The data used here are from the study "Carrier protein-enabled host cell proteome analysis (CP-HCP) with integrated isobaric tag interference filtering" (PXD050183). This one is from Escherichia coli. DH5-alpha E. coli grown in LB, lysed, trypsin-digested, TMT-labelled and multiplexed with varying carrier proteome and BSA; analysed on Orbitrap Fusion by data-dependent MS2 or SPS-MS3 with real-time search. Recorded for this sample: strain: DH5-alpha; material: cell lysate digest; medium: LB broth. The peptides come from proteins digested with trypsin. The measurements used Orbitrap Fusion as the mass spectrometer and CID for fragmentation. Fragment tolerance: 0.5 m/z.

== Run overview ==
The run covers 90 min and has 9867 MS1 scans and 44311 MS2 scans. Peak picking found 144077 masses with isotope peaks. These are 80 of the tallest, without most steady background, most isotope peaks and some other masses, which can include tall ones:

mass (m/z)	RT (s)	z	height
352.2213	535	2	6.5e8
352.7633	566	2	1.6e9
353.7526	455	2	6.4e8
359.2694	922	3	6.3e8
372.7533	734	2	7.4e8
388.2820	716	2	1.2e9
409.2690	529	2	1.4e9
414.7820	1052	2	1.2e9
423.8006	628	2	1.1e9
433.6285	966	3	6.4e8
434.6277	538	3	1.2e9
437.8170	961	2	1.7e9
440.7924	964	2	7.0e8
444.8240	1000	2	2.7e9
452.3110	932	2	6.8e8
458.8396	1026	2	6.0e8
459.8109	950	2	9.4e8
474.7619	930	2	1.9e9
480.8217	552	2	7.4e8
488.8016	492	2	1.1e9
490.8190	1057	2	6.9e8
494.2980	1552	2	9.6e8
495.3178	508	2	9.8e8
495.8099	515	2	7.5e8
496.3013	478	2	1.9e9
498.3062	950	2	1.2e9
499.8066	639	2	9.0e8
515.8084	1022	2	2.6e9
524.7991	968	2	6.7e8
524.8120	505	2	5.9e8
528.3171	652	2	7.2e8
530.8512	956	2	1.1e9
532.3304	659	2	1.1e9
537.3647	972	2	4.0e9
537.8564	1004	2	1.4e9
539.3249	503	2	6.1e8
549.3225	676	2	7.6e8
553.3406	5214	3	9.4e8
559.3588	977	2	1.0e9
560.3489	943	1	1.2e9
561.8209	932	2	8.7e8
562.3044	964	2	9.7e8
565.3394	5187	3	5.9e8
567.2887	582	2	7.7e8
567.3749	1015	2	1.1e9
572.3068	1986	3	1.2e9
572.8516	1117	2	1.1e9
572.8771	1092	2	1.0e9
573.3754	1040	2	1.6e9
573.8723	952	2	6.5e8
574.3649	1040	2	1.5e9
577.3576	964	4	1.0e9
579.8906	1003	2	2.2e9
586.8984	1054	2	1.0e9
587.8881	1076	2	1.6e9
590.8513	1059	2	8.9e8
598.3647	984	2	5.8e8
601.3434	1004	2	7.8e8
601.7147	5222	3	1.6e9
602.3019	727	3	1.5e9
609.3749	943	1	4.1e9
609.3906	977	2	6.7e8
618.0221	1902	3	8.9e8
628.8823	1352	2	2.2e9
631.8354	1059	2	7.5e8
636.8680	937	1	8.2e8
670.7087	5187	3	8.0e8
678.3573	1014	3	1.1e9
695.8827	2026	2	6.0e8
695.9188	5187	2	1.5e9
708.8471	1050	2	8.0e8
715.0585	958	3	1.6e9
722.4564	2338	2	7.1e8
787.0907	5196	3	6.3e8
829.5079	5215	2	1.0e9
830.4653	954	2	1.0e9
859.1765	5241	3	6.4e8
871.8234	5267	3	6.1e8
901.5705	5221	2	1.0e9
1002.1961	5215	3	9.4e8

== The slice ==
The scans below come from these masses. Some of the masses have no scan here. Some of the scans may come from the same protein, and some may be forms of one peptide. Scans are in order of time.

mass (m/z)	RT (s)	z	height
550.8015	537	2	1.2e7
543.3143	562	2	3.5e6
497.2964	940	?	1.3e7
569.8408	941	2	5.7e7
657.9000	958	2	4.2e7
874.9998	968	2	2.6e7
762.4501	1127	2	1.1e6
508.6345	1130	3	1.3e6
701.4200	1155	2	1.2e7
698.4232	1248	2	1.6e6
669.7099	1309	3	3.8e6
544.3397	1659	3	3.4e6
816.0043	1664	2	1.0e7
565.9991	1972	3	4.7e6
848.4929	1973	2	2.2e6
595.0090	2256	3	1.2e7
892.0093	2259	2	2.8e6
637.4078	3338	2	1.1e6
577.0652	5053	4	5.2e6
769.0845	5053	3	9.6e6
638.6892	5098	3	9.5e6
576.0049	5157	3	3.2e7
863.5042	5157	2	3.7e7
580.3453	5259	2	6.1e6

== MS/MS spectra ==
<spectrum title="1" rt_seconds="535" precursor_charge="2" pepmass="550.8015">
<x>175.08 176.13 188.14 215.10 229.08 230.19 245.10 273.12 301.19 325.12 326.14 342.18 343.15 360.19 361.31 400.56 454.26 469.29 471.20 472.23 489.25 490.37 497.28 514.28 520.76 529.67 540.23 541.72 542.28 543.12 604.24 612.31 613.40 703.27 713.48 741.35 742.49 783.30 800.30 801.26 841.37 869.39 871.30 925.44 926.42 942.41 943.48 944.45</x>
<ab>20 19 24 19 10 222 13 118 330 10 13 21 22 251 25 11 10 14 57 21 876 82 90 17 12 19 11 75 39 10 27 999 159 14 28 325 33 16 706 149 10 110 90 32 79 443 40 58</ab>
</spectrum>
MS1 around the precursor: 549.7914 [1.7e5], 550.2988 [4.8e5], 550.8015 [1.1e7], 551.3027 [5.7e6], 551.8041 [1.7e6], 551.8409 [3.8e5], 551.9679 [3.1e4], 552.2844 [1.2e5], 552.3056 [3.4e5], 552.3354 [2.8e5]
Top candidate: [TMT6plex]-APVDEQGR
P(correct): 99%
Close rivals: none in contention
What each peak is: 612.31 [b4+], 489.25 [y4+], 800.30 [y7+], 301.19 [b1+], 741.35 [b5+], 360.19 [y3+], 613.40 [b4+ isotope], 801.26 [y7+ isotope], 273.12 [a1+], 869.39 [b6+], 497.28 [b3+], 490.37 [y4+ isotope], 926.42 [b7+], 541.72 [p-H2O++], 471.20 [y4-H2O+], 742.49 [b5+ isotope], 604.24 [y5+], 361.31 [y3+ isotope], 342.18 [y3-H2O+], 175.08 [y1+]

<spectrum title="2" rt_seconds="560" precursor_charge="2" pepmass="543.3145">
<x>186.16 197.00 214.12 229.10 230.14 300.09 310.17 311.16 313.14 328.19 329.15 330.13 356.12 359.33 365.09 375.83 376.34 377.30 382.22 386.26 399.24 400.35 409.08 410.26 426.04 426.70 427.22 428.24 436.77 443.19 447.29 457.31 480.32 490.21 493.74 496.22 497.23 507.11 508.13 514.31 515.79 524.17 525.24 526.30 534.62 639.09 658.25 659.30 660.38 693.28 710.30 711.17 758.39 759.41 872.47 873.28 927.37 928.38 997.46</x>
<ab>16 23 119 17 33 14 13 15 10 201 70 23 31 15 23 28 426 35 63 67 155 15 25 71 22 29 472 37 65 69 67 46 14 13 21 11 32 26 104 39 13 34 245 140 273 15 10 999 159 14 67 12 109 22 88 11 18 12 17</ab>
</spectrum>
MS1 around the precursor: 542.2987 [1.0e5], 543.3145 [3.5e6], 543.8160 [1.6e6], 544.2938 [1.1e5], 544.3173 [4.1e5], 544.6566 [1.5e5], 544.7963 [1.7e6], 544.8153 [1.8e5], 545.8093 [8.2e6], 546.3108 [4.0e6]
Top candidate: VNNVDPAK[TMT6plex]
P(correct): 99%
Close rivals: none in contention
What each peak is: 659.30 [y4+], 427.22 [b4+], 376.34 [y1+], 534.62 [p-H2O++], 525.24 [b5-NH3+], 328.19 [b3+], 660.38 [y4+ isotope], 399.24 [a4+], 214.12 [b2+], 758.39 [y5+], 872.47 [y6+], 410.26 [b4-NH3+], 710.30 [b7+], 447.29 [y2+], 436.77 [y6++], 514.31 [a5+], 428.24 [b4+ isotope], 377.30 [y1+ isotope], 524.17 [b5-H2O+], 197.00 [b2-NH3+], 759.41 [y5+ isotope], 493.74 [y7++], 711.17 [b7+ isotope], 873.28 [y6+ isotope]

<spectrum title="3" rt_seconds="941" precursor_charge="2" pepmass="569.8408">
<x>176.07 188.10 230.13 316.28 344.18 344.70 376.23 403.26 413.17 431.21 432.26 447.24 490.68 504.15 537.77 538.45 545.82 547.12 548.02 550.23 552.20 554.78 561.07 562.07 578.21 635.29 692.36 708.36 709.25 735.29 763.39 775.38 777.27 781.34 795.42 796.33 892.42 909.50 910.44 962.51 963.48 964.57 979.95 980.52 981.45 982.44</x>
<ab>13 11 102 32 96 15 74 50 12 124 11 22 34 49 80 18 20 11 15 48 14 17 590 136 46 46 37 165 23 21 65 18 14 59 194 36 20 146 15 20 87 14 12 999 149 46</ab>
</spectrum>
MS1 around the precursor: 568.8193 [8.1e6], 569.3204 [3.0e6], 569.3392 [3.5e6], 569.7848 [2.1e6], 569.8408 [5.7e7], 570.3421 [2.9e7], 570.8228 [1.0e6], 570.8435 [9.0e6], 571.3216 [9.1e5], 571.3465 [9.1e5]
Top candidate: [TMT6plex]-NSFGGAK[TMT6plex]
P(correct): 99%
Close rivals: none in contention
What each peak is: 561.07 [p-H2O++], 795.42 [y6+], 708.36 [y5+], 431.21 [b2+], 344.18 [b1+], 376.23 [y1+], 763.39 [b6+], 403.26 [a2+], 504.15 [y3+], 550.23 [a3+], 635.29 [b4+], 578.21 [b3+], 692.36 [b5+], 796.33 [y6+ isotope], 316.28 [a1+], 709.25 [y5+ isotope], 447.24 [y2+], 735.29 [a6+], 413.17 [b2-H2O+], 432.26 [b2+ isotope]

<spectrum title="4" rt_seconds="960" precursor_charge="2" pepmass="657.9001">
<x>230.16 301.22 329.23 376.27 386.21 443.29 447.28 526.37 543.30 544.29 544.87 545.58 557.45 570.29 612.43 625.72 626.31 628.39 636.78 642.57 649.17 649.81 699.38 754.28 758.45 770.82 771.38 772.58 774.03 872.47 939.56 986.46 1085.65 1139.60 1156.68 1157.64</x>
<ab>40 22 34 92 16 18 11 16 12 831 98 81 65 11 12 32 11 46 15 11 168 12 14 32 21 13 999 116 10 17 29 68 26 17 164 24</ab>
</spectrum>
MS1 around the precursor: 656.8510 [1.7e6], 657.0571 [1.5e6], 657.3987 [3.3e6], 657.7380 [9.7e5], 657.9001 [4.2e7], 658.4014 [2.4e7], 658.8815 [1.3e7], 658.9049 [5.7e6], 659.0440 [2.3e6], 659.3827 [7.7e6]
Against scan 2, the neutral mass is about 229.17 Da heavier. The peaks in common include that scan's y1+, y2+ and y5+. Shifted by that mass: scan 2's b2+ to 443.29, b3+ to 557.45, b7+ to 939.56.
Top candidate: [TMT6plex]-VNNVDPAK[TMT6plex]
P(correct): 99%
Close rivals: none in contention
What each peak is: 771.38 [b5+], 544.29 [y3+], 649.17 [p-H2O++], 772.58 [b5+ isotope], 376.27 [y1+], 986.46 [y7+], 557.45 [b3+], 628.39 [a4+], 329.23 [b1+], 754.28 [b5-NH3+], 939.56 [b7+], 301.22 [a1+], 758.45 [y5+], 443.29 [b2+], 526.37 [y3-H2O+], 447.28 [y2+]

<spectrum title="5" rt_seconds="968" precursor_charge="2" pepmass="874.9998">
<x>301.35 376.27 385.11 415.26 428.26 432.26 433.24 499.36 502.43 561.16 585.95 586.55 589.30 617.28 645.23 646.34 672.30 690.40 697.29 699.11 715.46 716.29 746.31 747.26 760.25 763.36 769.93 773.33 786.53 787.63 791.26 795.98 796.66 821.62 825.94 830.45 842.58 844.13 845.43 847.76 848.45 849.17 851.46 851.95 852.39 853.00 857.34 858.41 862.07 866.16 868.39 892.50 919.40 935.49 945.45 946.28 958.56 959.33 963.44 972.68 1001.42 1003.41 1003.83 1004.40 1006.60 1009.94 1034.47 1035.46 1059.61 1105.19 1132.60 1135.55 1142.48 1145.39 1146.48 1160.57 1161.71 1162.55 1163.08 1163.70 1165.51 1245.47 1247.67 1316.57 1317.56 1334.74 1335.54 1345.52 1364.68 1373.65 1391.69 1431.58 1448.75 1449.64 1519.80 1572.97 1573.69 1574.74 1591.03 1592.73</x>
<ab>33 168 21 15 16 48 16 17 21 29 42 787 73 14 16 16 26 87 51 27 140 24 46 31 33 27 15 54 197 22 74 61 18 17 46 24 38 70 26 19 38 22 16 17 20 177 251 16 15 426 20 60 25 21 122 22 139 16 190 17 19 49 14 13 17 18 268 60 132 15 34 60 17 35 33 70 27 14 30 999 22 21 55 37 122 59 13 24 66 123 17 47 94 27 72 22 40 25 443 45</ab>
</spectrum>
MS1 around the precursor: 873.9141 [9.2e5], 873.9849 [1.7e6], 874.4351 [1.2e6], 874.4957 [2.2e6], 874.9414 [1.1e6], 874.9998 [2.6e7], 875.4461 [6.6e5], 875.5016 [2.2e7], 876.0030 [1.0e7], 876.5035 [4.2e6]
Top candidate: [TMT6plex]-ANSSTTTAAEPLK[TMT6plex]
P(correct): 99%
Close rivals: none in contention
What each peak is: 1163.70 [b10+], 586.55 [y3+], 866.16 [p-H2O++], 1034.47 [b9+], 857.34 [y6+], 786.53 [y5+], 963.44 [b8+], 376.27 [y1+], 715.46 [y4+], 958.56 [y7+], 1059.61 [y8+], 1373.65 [b12+], 945.45 [b8-H2O+], 1448.75 [y12+], 690.40 [b5+], 791.26 [b6+], 589.30 [b4+], 1160.57 [y9+], 1135.55 [a10+], 1035.46 [b9+ isotope], 892.50 [b7+], 1334.74 [y11+], 1247.67 [y10+], 773.33 [b6-H2O+], 1449.64 [y12+ isotope], 1161.71 [y9+ isotope], 763.36 [a6+], 672.30 [b5-H2O+], 716.29 [y4+ isotope], 787.63 [y5+ isotope], 946.28 [b8-H2O+ isotope], 935.49 [a8+], 858.41 [y6+ isotope], 415.26 [b2+], 1335.54 [y11+ isotope]

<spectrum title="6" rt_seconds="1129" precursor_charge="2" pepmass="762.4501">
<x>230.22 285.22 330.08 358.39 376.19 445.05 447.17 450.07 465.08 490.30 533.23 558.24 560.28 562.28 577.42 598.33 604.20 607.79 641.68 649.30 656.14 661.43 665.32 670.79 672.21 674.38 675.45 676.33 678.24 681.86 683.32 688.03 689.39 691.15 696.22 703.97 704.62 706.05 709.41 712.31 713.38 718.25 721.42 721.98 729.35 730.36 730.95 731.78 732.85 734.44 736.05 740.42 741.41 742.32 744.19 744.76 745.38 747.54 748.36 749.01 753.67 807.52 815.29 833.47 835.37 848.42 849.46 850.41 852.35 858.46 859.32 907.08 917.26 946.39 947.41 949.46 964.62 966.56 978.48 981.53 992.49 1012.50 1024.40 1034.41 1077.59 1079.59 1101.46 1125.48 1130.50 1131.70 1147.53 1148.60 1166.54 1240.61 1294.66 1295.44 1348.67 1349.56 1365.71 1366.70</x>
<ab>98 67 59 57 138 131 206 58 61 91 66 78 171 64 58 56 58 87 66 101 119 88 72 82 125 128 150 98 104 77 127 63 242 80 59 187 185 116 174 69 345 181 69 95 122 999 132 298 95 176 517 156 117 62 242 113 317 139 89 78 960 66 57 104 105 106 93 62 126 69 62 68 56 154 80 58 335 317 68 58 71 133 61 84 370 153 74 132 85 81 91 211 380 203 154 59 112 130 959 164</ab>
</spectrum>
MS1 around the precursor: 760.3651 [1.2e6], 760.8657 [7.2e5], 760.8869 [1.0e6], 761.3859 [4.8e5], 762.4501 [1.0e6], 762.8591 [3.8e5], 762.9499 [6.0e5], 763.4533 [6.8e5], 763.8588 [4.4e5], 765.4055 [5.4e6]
Top candidate: [TMT6plex]-QSLNYEIAK[TMT6plex]
P(correct): 99%
Close rivals: none in contention
What each peak is: 753.67 [p-H2O++], 1166.54 [y8+], 1077.59 [b7+], 964.62 [b6+], 966.56 [y6+], 689.39 [y4+], 1148.60 [b8+], 447.17 [y2+], 560.28 [y3+], 946.39 [b6-H2O+], 1079.59 [y7+], 376.19 [y1+], 445.05 [b2+], 852.35 [y5+], 835.37 [b5+], 1130.50 [b8-H2O+], 558.24 [b3+], 807.52 [a5+], 330.08 [a1+], 949.46 [y6-NH3+]

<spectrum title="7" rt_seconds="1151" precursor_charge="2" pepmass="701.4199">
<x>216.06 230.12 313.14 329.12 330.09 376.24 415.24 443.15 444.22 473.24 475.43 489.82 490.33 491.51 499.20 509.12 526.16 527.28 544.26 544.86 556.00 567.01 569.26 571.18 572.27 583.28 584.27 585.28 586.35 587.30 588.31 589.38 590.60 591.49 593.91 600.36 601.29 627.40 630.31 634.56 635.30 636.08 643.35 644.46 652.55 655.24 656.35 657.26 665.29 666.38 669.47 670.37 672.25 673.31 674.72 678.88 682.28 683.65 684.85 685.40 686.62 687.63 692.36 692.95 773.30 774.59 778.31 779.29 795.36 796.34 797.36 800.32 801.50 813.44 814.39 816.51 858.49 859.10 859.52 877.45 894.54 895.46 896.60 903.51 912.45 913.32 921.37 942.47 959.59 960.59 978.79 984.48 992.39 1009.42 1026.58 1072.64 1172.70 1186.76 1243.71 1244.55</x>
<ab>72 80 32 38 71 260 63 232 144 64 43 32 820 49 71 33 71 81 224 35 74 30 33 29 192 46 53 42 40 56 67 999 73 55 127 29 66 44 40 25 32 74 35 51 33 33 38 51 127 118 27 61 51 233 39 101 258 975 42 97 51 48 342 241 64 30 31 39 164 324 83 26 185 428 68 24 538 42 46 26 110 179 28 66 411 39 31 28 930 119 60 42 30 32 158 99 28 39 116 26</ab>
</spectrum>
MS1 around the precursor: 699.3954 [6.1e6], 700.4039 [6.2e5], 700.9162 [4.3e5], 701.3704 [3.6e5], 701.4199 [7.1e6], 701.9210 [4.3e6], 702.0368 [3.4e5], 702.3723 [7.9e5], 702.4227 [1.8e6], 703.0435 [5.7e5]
Top candidate: NTNITGVIVNK[TMT6plex]
P(correct): 99%
Close rivals: none in contention
What each peak is: 589.38 [y3+], 959.59 [y7+], 490.33 [y2+], 858.49 [y6+], 813.44 [b8+], 912.45 [b9+], 692.36 [p-H2O++], 376.24 [y1+], 682.28 [b7-H2O+], 443.15 [b4+], 544.26 [b5+], 572.27 [y3-NH3+], 801.50 [y5+], 895.46 [b9-NH3+], 795.36 [b8-H2O+], 1026.58 [b10+], 593.91 [y9++], 960.59 [y7+ isotope], 894.54 [b9-H2O+], 1072.64 [y8+], 685.40 [y4-NH3+], 527.28 [b5-NH3+], 216.06 [b2+], 526.16 [b5-H2O+], 330.09 [b3+], 814.39 [b8+ isotope], 601.29 [b6+], 473.24 [y2-NH3+], 415.24 [a4+], 584.27 [b6-NH3+], 491.51 [y2+ isotope], 583.28 [b6-H2O+], 913.32 [b9+ isotope], 1186.76 [y9+], 313.14 [b3-NH3+], 1009.42 [b10-NH3+], 896.60 [b9-NH3+ isotope]

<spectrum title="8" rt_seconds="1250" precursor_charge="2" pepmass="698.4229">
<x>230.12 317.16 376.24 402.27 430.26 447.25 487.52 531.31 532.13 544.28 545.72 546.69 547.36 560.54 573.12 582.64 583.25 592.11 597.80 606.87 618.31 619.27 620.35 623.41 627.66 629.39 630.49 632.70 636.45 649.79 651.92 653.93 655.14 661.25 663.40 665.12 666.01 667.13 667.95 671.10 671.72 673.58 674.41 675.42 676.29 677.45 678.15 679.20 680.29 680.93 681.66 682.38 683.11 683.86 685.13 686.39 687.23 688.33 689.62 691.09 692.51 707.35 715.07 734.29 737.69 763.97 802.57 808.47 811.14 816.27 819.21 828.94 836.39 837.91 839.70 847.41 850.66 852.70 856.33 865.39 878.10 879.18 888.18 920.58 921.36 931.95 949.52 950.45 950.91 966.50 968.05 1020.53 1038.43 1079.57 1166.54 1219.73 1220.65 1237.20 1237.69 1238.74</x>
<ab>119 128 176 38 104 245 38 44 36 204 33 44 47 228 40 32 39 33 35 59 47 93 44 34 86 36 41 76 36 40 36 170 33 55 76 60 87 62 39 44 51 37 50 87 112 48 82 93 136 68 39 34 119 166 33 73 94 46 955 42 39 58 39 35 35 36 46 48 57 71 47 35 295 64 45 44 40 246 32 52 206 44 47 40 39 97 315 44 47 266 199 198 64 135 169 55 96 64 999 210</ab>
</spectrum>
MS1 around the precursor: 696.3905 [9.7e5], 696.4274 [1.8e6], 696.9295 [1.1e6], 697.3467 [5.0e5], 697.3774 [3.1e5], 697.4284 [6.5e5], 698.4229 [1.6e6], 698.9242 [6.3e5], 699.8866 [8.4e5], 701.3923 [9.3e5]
Against scan 6, the neutral mass is about 128.05 Da lighter. Shared peaks include that scan's y1+, y2+, y3+, y6+ and y7+. Shifted by that mass: scan 6's b2+ to 317.16 (b1+ here), b3+ to 430.26 (b2+ here), b5+ to 707.35 (b4+ here), b6+ to 836.39 (b5+ here), b7+ to 949.52 (b6+ here).
Top candidate: [TMT6plex]-SLNYEIAK[TMT6plex]
P(correct): 99%
Close rivals: none in contention
What each peak is: 689.62 [p-H2O++], 949.52 [b6+], 836.39 [b5+], 966.50 [y6+], 447.25 [y2+], 560.54 [y3+], 544.28 [b3+], 1020.53 [b7+], 376.24 [y1+], 1079.57 [y7+], 317.16 [b1+], 430.26 [b2+], 707.35 [b4+], 950.45 [b6+ isotope], 402.27 [a2+]

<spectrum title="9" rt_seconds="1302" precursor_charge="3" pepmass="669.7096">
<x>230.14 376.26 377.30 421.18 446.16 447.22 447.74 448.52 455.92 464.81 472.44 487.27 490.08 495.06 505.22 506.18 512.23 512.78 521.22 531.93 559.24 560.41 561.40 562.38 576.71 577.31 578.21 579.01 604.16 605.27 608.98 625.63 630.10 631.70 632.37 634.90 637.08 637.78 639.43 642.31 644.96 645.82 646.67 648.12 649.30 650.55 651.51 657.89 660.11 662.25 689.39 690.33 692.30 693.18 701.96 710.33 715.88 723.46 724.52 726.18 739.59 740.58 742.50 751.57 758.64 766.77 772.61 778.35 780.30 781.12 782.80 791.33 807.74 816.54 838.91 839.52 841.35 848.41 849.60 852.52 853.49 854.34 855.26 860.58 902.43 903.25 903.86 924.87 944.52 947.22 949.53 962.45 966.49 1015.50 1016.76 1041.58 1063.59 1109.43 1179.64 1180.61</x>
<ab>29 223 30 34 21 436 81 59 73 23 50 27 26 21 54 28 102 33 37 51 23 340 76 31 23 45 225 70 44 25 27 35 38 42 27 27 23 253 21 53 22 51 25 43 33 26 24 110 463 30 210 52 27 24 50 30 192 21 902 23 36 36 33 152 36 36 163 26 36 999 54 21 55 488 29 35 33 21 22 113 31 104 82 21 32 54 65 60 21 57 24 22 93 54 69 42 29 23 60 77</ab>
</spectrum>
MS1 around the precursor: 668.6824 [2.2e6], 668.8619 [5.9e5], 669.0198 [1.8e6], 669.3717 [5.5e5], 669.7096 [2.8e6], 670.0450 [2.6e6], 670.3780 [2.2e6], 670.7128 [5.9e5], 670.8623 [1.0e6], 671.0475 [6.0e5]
Against scan 6, the neutral mass is about 483.22 Da heavier. The peaks in common include that scan's y1+, y2+, y3+, y4+, y5+ and y6+. Shifted by that mass: scan 6's b3+ to 1041.58 (b7+ here).
Top candidate: [TMT6plex]-HQFAQSLNYEIAK[TMT6plex]
P(correct): 99%
Close rivals: none in contention
What each peak is: 781.12 [b11++], 724.52 [b10++], 816.54 [b12++], 660.11 [b9++], 447.22 [y2+], 560.41 [y3+], 578.21 [b8++], 376.26 [y1+], 689.39 [y4+], 852.52 [y5+], 512.23 [b7-H2O++], 966.49 [y6+], 561.40 [y3+ isotope], 642.31 [b3+], 690.33 [y4+ isotope], 1041.58 [b7+], 841.35 [b5+], 853.49 [y5+ isotope], 377.30 [y1+ isotope]

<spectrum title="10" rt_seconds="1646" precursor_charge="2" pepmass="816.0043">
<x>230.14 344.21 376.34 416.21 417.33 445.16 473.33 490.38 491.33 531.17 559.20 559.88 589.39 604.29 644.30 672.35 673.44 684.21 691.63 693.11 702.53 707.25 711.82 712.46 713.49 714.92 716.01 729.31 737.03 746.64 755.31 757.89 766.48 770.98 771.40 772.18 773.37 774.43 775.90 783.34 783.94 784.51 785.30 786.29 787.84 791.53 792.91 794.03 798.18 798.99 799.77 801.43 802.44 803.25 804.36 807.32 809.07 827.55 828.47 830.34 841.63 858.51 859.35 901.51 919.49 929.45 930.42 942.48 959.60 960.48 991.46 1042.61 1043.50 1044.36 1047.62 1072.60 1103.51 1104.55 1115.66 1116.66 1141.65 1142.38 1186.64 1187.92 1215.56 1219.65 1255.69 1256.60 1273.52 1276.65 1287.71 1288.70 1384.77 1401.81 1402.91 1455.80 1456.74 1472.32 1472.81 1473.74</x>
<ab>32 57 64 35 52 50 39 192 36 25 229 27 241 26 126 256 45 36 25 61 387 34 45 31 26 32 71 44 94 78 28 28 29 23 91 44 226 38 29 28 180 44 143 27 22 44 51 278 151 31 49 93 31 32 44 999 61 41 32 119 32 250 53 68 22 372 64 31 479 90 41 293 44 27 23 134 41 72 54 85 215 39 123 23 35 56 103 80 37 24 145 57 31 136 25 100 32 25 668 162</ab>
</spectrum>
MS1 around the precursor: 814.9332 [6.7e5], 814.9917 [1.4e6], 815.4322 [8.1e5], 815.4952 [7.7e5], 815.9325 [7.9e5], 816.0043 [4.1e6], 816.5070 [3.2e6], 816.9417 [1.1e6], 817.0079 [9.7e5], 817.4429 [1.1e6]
Compared with scan 7, this peptide measures about 229.17 Da heavier. Recurring here: that scan's y1+, y2+, y3+, y5+, y6+, y7+, y8+ and y9+. Moved by the same mass: that scan's b2+ to 445.16, b3+ to 559.20, b4+ to 672.35, b5+ to 773.37, b6+ to 830.34.
Top candidate: [TMT6plex]-NTNITGVIVNK[TMT6plex]
P(correct): 99%
Close rivals: none in contention
What each peak is: 807.32 [p-H2O++], 959.60 [y7+], 702.53 [y4+], 929.45 [b7+], 1042.61 [b8+], 672.35 [b4+], 858.51 [y6+], 589.39 [y3+], 559.20 [b3+], 773.37 [b5+], 1141.65 [b9+], 490.38 [y2+], 1287.71 [y10+], 1072.60 [y8+], 644.30 [a4+ or y10++], 1186.64 [y9+], 830.34 [b6+], 1255.69 [b10+], 801.43 [y5+], 960.48 [y7+ isotope], 1256.60 [b10+ isotope], 901.51 [a7+], 930.42 [b7+ isotope], 376.34 [y1+], 1288.70 [y10+ isotope], 344.21 [b1+], 859.35 [y6+ isotope], 445.16 [b2+], 673.44 [b4+ isotope], 784.51 [y5-NH3+], 1043.50 [b8+ isotope], 473.33 [y2-NH3+], 774.43 [b5+ isotope], 491.33 [y2+ isotope], 755.31 [b5-H2O+], 531.17 [a3+]

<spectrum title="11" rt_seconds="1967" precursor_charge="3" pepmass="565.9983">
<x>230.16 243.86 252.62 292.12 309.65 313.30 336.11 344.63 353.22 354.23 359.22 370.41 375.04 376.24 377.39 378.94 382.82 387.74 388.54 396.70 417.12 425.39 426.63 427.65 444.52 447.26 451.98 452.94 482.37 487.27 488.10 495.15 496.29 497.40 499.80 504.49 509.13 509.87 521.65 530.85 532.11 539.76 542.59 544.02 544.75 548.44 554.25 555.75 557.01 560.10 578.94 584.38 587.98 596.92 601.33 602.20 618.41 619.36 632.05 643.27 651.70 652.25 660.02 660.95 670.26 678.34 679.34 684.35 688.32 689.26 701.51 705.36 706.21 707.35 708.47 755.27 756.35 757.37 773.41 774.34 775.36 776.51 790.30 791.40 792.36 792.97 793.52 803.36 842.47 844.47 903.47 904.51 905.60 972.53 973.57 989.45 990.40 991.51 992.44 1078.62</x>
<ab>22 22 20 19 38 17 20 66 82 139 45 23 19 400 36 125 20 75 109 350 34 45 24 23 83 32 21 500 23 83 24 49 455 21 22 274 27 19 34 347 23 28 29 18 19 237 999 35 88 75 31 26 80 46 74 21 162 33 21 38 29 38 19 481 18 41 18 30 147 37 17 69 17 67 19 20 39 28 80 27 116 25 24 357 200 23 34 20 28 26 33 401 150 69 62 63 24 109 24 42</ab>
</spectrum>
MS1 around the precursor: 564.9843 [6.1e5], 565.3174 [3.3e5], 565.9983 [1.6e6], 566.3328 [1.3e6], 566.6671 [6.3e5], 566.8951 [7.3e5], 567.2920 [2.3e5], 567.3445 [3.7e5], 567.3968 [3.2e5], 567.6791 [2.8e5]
Top candidate: [TMT6plex]-YVEGLLSSNQK[TMT6plex]
P(correct): 99%
Close rivals: none in contention
What each peak is: 452.94 [b6++], 660.95 [b10++], 496.29 [b7++], 904.51 [b6+], 376.24 [y1+], 791.40 [b5+], 396.70 [y5++ or b5++], 530.85 [b8-H2O++], 504.49 [y2+], 618.41 [y3+], 905.60 [b6+ isotope], 688.32 [y4-NH3+], 775.36 [y5-NH3+], 991.51 [b7+], 487.27 [y2-NH3+ or b7-H2O++], 353.22 [y4++], 773.41 [b5-H2O+], 587.98 [b9-H2O++], 601.33 [y3-NH3+], 705.36 [y4+], 359.22 [y1-NH3+], 1078.62 [b8+], 678.34 [b4+], 689.26 [y4-NH3+ isotope], 377.39 [y1+ isotope], 619.36 [y3+ isotope], 774.34 [b5-H2O+ isotope], 776.51 [y5-NH3+ isotope], 992.44 [b7+ isotope], 602.20 [y3-NH3+ isotope], 679.34 [b4+ isotope], 706.21 [y4+ isotope]

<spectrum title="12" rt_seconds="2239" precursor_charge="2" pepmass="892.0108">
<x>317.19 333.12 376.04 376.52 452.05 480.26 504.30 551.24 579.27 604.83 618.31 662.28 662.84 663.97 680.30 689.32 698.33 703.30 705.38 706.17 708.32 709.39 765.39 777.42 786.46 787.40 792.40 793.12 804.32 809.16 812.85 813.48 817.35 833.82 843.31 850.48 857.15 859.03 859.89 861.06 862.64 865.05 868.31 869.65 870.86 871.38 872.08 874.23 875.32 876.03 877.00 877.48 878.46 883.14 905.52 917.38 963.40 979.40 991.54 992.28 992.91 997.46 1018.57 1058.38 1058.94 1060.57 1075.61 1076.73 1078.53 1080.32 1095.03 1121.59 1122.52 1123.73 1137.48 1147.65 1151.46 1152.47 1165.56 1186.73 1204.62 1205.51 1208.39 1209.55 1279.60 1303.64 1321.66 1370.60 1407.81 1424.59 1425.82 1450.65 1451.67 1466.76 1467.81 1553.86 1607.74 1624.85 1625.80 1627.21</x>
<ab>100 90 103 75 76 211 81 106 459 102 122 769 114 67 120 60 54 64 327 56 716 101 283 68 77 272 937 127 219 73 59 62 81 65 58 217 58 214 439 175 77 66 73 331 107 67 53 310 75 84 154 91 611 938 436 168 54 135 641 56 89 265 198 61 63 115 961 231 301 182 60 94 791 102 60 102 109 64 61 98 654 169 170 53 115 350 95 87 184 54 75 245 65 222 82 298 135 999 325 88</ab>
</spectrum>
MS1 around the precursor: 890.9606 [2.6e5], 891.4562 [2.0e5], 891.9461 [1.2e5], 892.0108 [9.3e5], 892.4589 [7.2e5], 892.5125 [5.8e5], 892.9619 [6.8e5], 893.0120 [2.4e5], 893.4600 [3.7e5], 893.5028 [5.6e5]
Compared with scan 11, this peptide measures about 87.03 Da heavier. The peaks in common include scan 11's y2+, y3+ and y4+. Shifted by that mass: that scan's b4+ to 765.39 (b5+ here), b5+ to 878.46 (b6+ here), b6+ to 991.54 (b7+ here), b7+ to 1078.53 (b8+ here), b8+ to 1165.56 (b9+ here).
Top candidate: [TMT6plex]-SYVEGLLSSNQK[TMT6plex]
P(correct): 99%
Close rivals: none in contention
What each peak is: 1075.61 [y8+], 883.14 [p-H2O++], 792.40 [y5+], 708.32 [b4+], 1204.62 [y9+], 991.54 [b7+], 878.46 [b6+], 579.27 [b3+], 905.52 [y6+], 1303.64 [y10+], 705.38 [y4+], 1078.53 [b8+], 765.39 [b5+], 1076.73 [y8+ isotope], 1466.76 [y11+], 850.48 [a6+], 480.26 [b2+], 1018.57 [y7+], 1407.81 [b11+], 1205.51 [y9+ isotope], 618.31 [y3+], 680.30 [a4+], 1279.60 [b10+], 1060.57 [b8-H2O+], 551.24 [a3+], 1147.65 [b9-H2O+], 709.39 [b4+ isotope], 317.19 [b1+], 1467.81 [y11+ isotope], 504.30 [y2+], 1165.56 [b9+]

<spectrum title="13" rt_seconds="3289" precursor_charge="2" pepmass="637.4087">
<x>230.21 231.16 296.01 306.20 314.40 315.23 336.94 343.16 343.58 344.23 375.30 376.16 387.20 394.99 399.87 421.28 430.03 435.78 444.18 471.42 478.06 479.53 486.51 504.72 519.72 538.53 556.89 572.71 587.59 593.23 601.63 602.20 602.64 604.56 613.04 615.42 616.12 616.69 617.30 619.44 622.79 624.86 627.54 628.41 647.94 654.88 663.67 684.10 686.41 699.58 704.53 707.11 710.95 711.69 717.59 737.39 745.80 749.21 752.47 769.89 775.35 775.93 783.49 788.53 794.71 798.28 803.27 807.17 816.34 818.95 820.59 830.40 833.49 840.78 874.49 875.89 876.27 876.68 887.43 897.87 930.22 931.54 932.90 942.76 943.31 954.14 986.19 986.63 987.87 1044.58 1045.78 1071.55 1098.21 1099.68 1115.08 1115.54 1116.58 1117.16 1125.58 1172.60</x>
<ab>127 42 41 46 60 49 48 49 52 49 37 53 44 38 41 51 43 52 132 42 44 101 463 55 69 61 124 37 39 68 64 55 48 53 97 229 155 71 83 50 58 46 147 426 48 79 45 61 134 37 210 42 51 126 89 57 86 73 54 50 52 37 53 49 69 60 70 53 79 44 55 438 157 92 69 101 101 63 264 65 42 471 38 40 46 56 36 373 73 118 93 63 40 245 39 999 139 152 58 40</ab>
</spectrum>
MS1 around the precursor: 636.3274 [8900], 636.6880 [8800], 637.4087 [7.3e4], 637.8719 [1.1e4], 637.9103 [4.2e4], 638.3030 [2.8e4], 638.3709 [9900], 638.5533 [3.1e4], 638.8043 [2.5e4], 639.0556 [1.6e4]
Top candidate: [TMT6plex]-LTSVSLGVIR
P(correct): 98%
Close rivals: none in contention
What each peak is: 931.54 [y9+], 830.40 [y8+], 628.41 [p-H2O++], 986.63 [b8+], 887.43 [b7+], 1099.68 [b9+], 444.18 [y4+ or b2+], 1071.55 [a9+], 343.16 [b1+], 387.20 [y3+]

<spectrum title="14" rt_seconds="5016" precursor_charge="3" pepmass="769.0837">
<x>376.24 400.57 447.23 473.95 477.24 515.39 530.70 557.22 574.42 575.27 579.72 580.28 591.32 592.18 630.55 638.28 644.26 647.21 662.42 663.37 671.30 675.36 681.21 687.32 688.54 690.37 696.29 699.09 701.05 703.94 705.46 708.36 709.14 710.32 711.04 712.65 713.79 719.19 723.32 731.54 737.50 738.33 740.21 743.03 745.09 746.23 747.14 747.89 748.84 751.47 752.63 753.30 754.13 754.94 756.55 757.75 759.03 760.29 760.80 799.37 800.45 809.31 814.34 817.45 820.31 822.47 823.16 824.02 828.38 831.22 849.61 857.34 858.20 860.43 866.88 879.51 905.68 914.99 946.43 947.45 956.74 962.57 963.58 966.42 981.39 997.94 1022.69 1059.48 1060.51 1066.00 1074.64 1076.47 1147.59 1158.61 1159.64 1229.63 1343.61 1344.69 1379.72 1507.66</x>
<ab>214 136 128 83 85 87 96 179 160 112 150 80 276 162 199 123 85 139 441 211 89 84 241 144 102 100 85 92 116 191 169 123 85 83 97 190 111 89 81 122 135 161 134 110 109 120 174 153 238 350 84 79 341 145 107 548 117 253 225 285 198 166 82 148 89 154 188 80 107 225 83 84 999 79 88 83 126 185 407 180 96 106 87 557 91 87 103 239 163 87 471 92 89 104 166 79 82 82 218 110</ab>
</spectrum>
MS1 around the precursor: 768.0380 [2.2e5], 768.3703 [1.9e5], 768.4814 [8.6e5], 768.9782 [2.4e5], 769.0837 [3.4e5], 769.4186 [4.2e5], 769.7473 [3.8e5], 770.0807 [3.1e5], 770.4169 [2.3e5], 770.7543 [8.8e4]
Top candidate: [TMT6plex]-DVLMEEIVANYHANTK[TMT6plex]
P(correct): 99%
Close rivals: none in contention
What each peak is: 858.20 [b13++], 662.42 [y4+], 946.43 [b6+], 754.13 [b11++], 799.37 [y5+ or b5-H2O+], 591.32 [y3+], 1059.48 [b7+], 376.24 [y1+], 663.37 [y4+ isotope], 914.99 [b14++], 947.45 [b6+ isotope], 557.22 [b3+], 809.31 [y12++], 1060.51 [b7+ isotope], 574.42 [y8++], 822.47 [b12++], 579.72 [b8++], 817.45 [b5+], 745.09 [y11++ or b11-H2O++], 962.57 [y6+], 1158.61 [b8+], 1076.47 [y7+], 1147.59 [y8+], 477.24 [y2+], 1344.69 [b10+ isotope], 1343.61 [b10+], 1229.63 [b9+]

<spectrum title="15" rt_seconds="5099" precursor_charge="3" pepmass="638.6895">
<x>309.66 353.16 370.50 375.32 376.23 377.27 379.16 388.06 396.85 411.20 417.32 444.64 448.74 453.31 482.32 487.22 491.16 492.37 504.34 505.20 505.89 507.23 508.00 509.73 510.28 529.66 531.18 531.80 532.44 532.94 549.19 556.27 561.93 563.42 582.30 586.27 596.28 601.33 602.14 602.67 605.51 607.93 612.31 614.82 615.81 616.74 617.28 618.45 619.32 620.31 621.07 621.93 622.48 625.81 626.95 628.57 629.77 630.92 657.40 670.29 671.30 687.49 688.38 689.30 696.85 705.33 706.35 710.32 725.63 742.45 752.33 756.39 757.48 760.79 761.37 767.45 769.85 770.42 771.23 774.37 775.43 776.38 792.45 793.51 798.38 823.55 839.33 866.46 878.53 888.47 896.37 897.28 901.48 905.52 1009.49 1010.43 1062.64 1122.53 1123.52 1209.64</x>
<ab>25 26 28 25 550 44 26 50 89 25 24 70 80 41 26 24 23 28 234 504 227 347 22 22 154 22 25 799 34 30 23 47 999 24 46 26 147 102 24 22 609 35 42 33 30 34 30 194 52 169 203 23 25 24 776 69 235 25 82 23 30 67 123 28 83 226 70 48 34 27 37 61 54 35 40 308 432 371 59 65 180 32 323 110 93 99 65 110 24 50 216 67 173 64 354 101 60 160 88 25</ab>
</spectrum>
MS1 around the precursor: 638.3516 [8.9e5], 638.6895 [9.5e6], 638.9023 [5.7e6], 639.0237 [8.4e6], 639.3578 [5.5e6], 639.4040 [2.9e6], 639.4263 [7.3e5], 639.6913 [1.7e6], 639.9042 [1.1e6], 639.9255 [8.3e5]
Relative to scan 12, this peptide measures about 131.04 Da heavier. Recurring here: that scan's y2+, y3+, y4+, y5+ and y6+. Moved by the same mass: scan 12's b3+ to 710.32 (b4+ here), b4+ to 839.33 (b5+ here), b5+ to 896.37 (b6+ here), b6+ to 1009.49 (b7+ here), b7+ to 1122.53 (b8+ here).
Top candidate: [TMT6plex]-MSYVEGLLSSNQK[TMT6plex]
P(correct): 99%
Close rivals: none in contention
What each peak is: 561.93 [b8++], 605.51 [b9++], 376.23 [y1+], 505.20 [b7++], 769.85 [b12++], 1009.49 [b7+], 792.45 [y5+], 504.34 [y2+], 705.33 [y4+], 896.37 [b6+], 618.45 [y3+], 775.43 [y5-NH3+], 1122.53 [b8+], 510.28 [y7++], 596.28 [b9-H2O++], 688.38 [y4-NH3+], 793.51 [y5+ isotope], 601.33 [y3-NH3+], 1010.43 [b7+ isotope], 396.85 [y5++], 1123.52 [b8+ isotope], 696.85 [b11-H2O++], 706.35 [y4+ isotope], 897.28 [b6+ isotope], 774.37 [y5-H2O+], 839.33 [b5+], 905.52 [y6+], 619.32 [y3+ isotope], 710.32 [b4+], 377.27 [y1+ isotope], 453.31 [y6++], 776.38 [y5-NH3+ isotope], 689.30 [y4-NH3+ isotope], 1209.64 [b9+], 602.14 [y3-NH3+ isotope]

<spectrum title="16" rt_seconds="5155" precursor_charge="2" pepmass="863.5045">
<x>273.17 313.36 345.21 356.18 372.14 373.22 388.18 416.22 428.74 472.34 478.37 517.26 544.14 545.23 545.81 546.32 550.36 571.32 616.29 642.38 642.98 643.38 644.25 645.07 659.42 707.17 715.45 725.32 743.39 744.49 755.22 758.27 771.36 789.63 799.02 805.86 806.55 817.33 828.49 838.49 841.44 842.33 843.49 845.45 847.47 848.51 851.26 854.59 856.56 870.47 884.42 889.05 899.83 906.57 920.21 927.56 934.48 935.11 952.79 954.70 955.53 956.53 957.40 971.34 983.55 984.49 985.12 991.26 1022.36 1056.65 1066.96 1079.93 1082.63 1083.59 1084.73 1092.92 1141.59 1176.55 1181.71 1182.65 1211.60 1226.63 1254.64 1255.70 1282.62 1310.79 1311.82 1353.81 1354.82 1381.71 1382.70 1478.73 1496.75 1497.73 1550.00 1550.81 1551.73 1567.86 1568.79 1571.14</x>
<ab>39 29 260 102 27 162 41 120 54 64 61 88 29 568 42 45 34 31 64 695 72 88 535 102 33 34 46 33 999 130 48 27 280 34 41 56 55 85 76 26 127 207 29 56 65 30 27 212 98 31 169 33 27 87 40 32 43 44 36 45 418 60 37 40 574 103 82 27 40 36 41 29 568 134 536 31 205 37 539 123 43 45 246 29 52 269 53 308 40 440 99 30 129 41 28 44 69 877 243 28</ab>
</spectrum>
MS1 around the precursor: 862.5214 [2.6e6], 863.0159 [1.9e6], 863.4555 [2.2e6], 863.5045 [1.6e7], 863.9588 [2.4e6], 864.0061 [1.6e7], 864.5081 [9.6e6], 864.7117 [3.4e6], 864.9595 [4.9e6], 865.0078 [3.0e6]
Top candidate: [TMT6plex]-DAEVVLVEGLVPTR
P(correct): 99%
Close rivals: none in contention
What each peak is: 743.39 [b5+], 642.38 [y6+], 983.55 [y9+], 545.23 [b3+], 1082.63 [y10+], 1181.71 [y11+], 1084.73 [b8+], 644.25 [b4+], 1381.71 [y13+], 955.53 [b7+], 1353.81 [b11+], 771.36 [y7+], 1310.79 [y12+], 345.21 [b1+], 1254.64 [b10+], 854.59 [p-H2O++], 1141.59 [b9+], 373.22 [y3+], 1083.59 [y10+ isotope], 744.49 [b5+ isotope], 1182.65 [y11+ isotope], 416.22 [b2+], 984.49 [y9+ isotope], 645.07 [b4+ isotope], 356.18 [y3-NH3+], 1382.70 [y13+ isotope], 856.56 [b6+], 517.26 [a3+], 828.49 [a6+], 1551.73 [b13+], 472.34 [y4+], 616.29 [a4+], 956.53 [b7+ isotope], 1311.82 [y12+ isotope], 715.45 [a5+], 388.18 [a2+], 1354.82 [b11+ isotope], 725.32 [b5-H2O+], 927.56 [a7+], 870.47 [y8+], 1255.70 [b10+ isotope], 838.49 [b6-H2O+]

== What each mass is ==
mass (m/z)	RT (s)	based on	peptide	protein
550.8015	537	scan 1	[TMT6plex]-APVDEQGR	pta
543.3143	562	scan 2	VNNVDPAK[TMT6plex]	pta
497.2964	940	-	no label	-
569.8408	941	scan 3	[TMT6plex]-NSFGGAK[TMT6plex]	pta
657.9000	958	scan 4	[TMT6plex]-VNNVDPAK[TMT6plex]	pta
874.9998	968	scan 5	[TMT6plex]-ANSSTTTAAEPLK[TMT6plex]	pta
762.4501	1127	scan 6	[TMT6plex]-QSLNYEIAK[TMT6plex]	pta
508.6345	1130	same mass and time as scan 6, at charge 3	[TMT6plex]-QSLNYEIAK[TMT6plex]	pta
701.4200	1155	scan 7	NTNITGVIVNK[TMT6plex]	pta
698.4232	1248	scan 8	[TMT6plex]-SLNYEIAK[TMT6plex]	pta
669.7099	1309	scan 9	[TMT6plex]-HQFAQSLNYEIAK[TMT6plex]	pta
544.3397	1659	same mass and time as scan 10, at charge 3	[TMT6plex]-NTNITGVIVNK[TMT6plex]	pta
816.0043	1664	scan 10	[TMT6plex]-NTNITGVIVNK[TMT6plex]	pta
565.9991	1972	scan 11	[TMT6plex]-YVEGLLSSNQK[TMT6plex]	pta
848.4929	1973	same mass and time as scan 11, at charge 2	[TMT6plex]-YVEGLLSSNQK[TMT6plex]	pta
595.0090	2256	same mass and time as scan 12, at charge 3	[TMT6plex]-SYVEGLLSSNQK[TMT6plex]	pta
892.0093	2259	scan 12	[TMT6plex]-SYVEGLLSSNQK[TMT6plex]	pta
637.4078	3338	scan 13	[TMT6plex]-LTSVSLGVIR	pta
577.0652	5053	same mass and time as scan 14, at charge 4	[TMT6plex]-DVLMEEIVANYHANTK[TMT6plex]	pta
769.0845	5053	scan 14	[TMT6plex]-DVLMEEIVANYHANTK[TMT6plex]	pta
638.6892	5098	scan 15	[TMT6plex]-MSYVEGLLSSNQK[TMT6plex]	pta
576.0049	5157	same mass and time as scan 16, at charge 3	[TMT6plex]-DAEVVLVEGLVPTR	pta
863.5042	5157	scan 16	[TMT6plex]-DAEVVLVEGLVPTR	pta
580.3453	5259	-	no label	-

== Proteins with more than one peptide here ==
- Scans 1, 2, 3, 4, 5, 6, 7, 8, 9, 10, 11, 12, 13, 14, 15 and 16: 14 peptides of Phosphate acetyltransferase (pta, P0A9M8). These scans cover residues 16-25, 59-114, 116-128, 157-174, 177-184 and 201-208 of its 714 residues.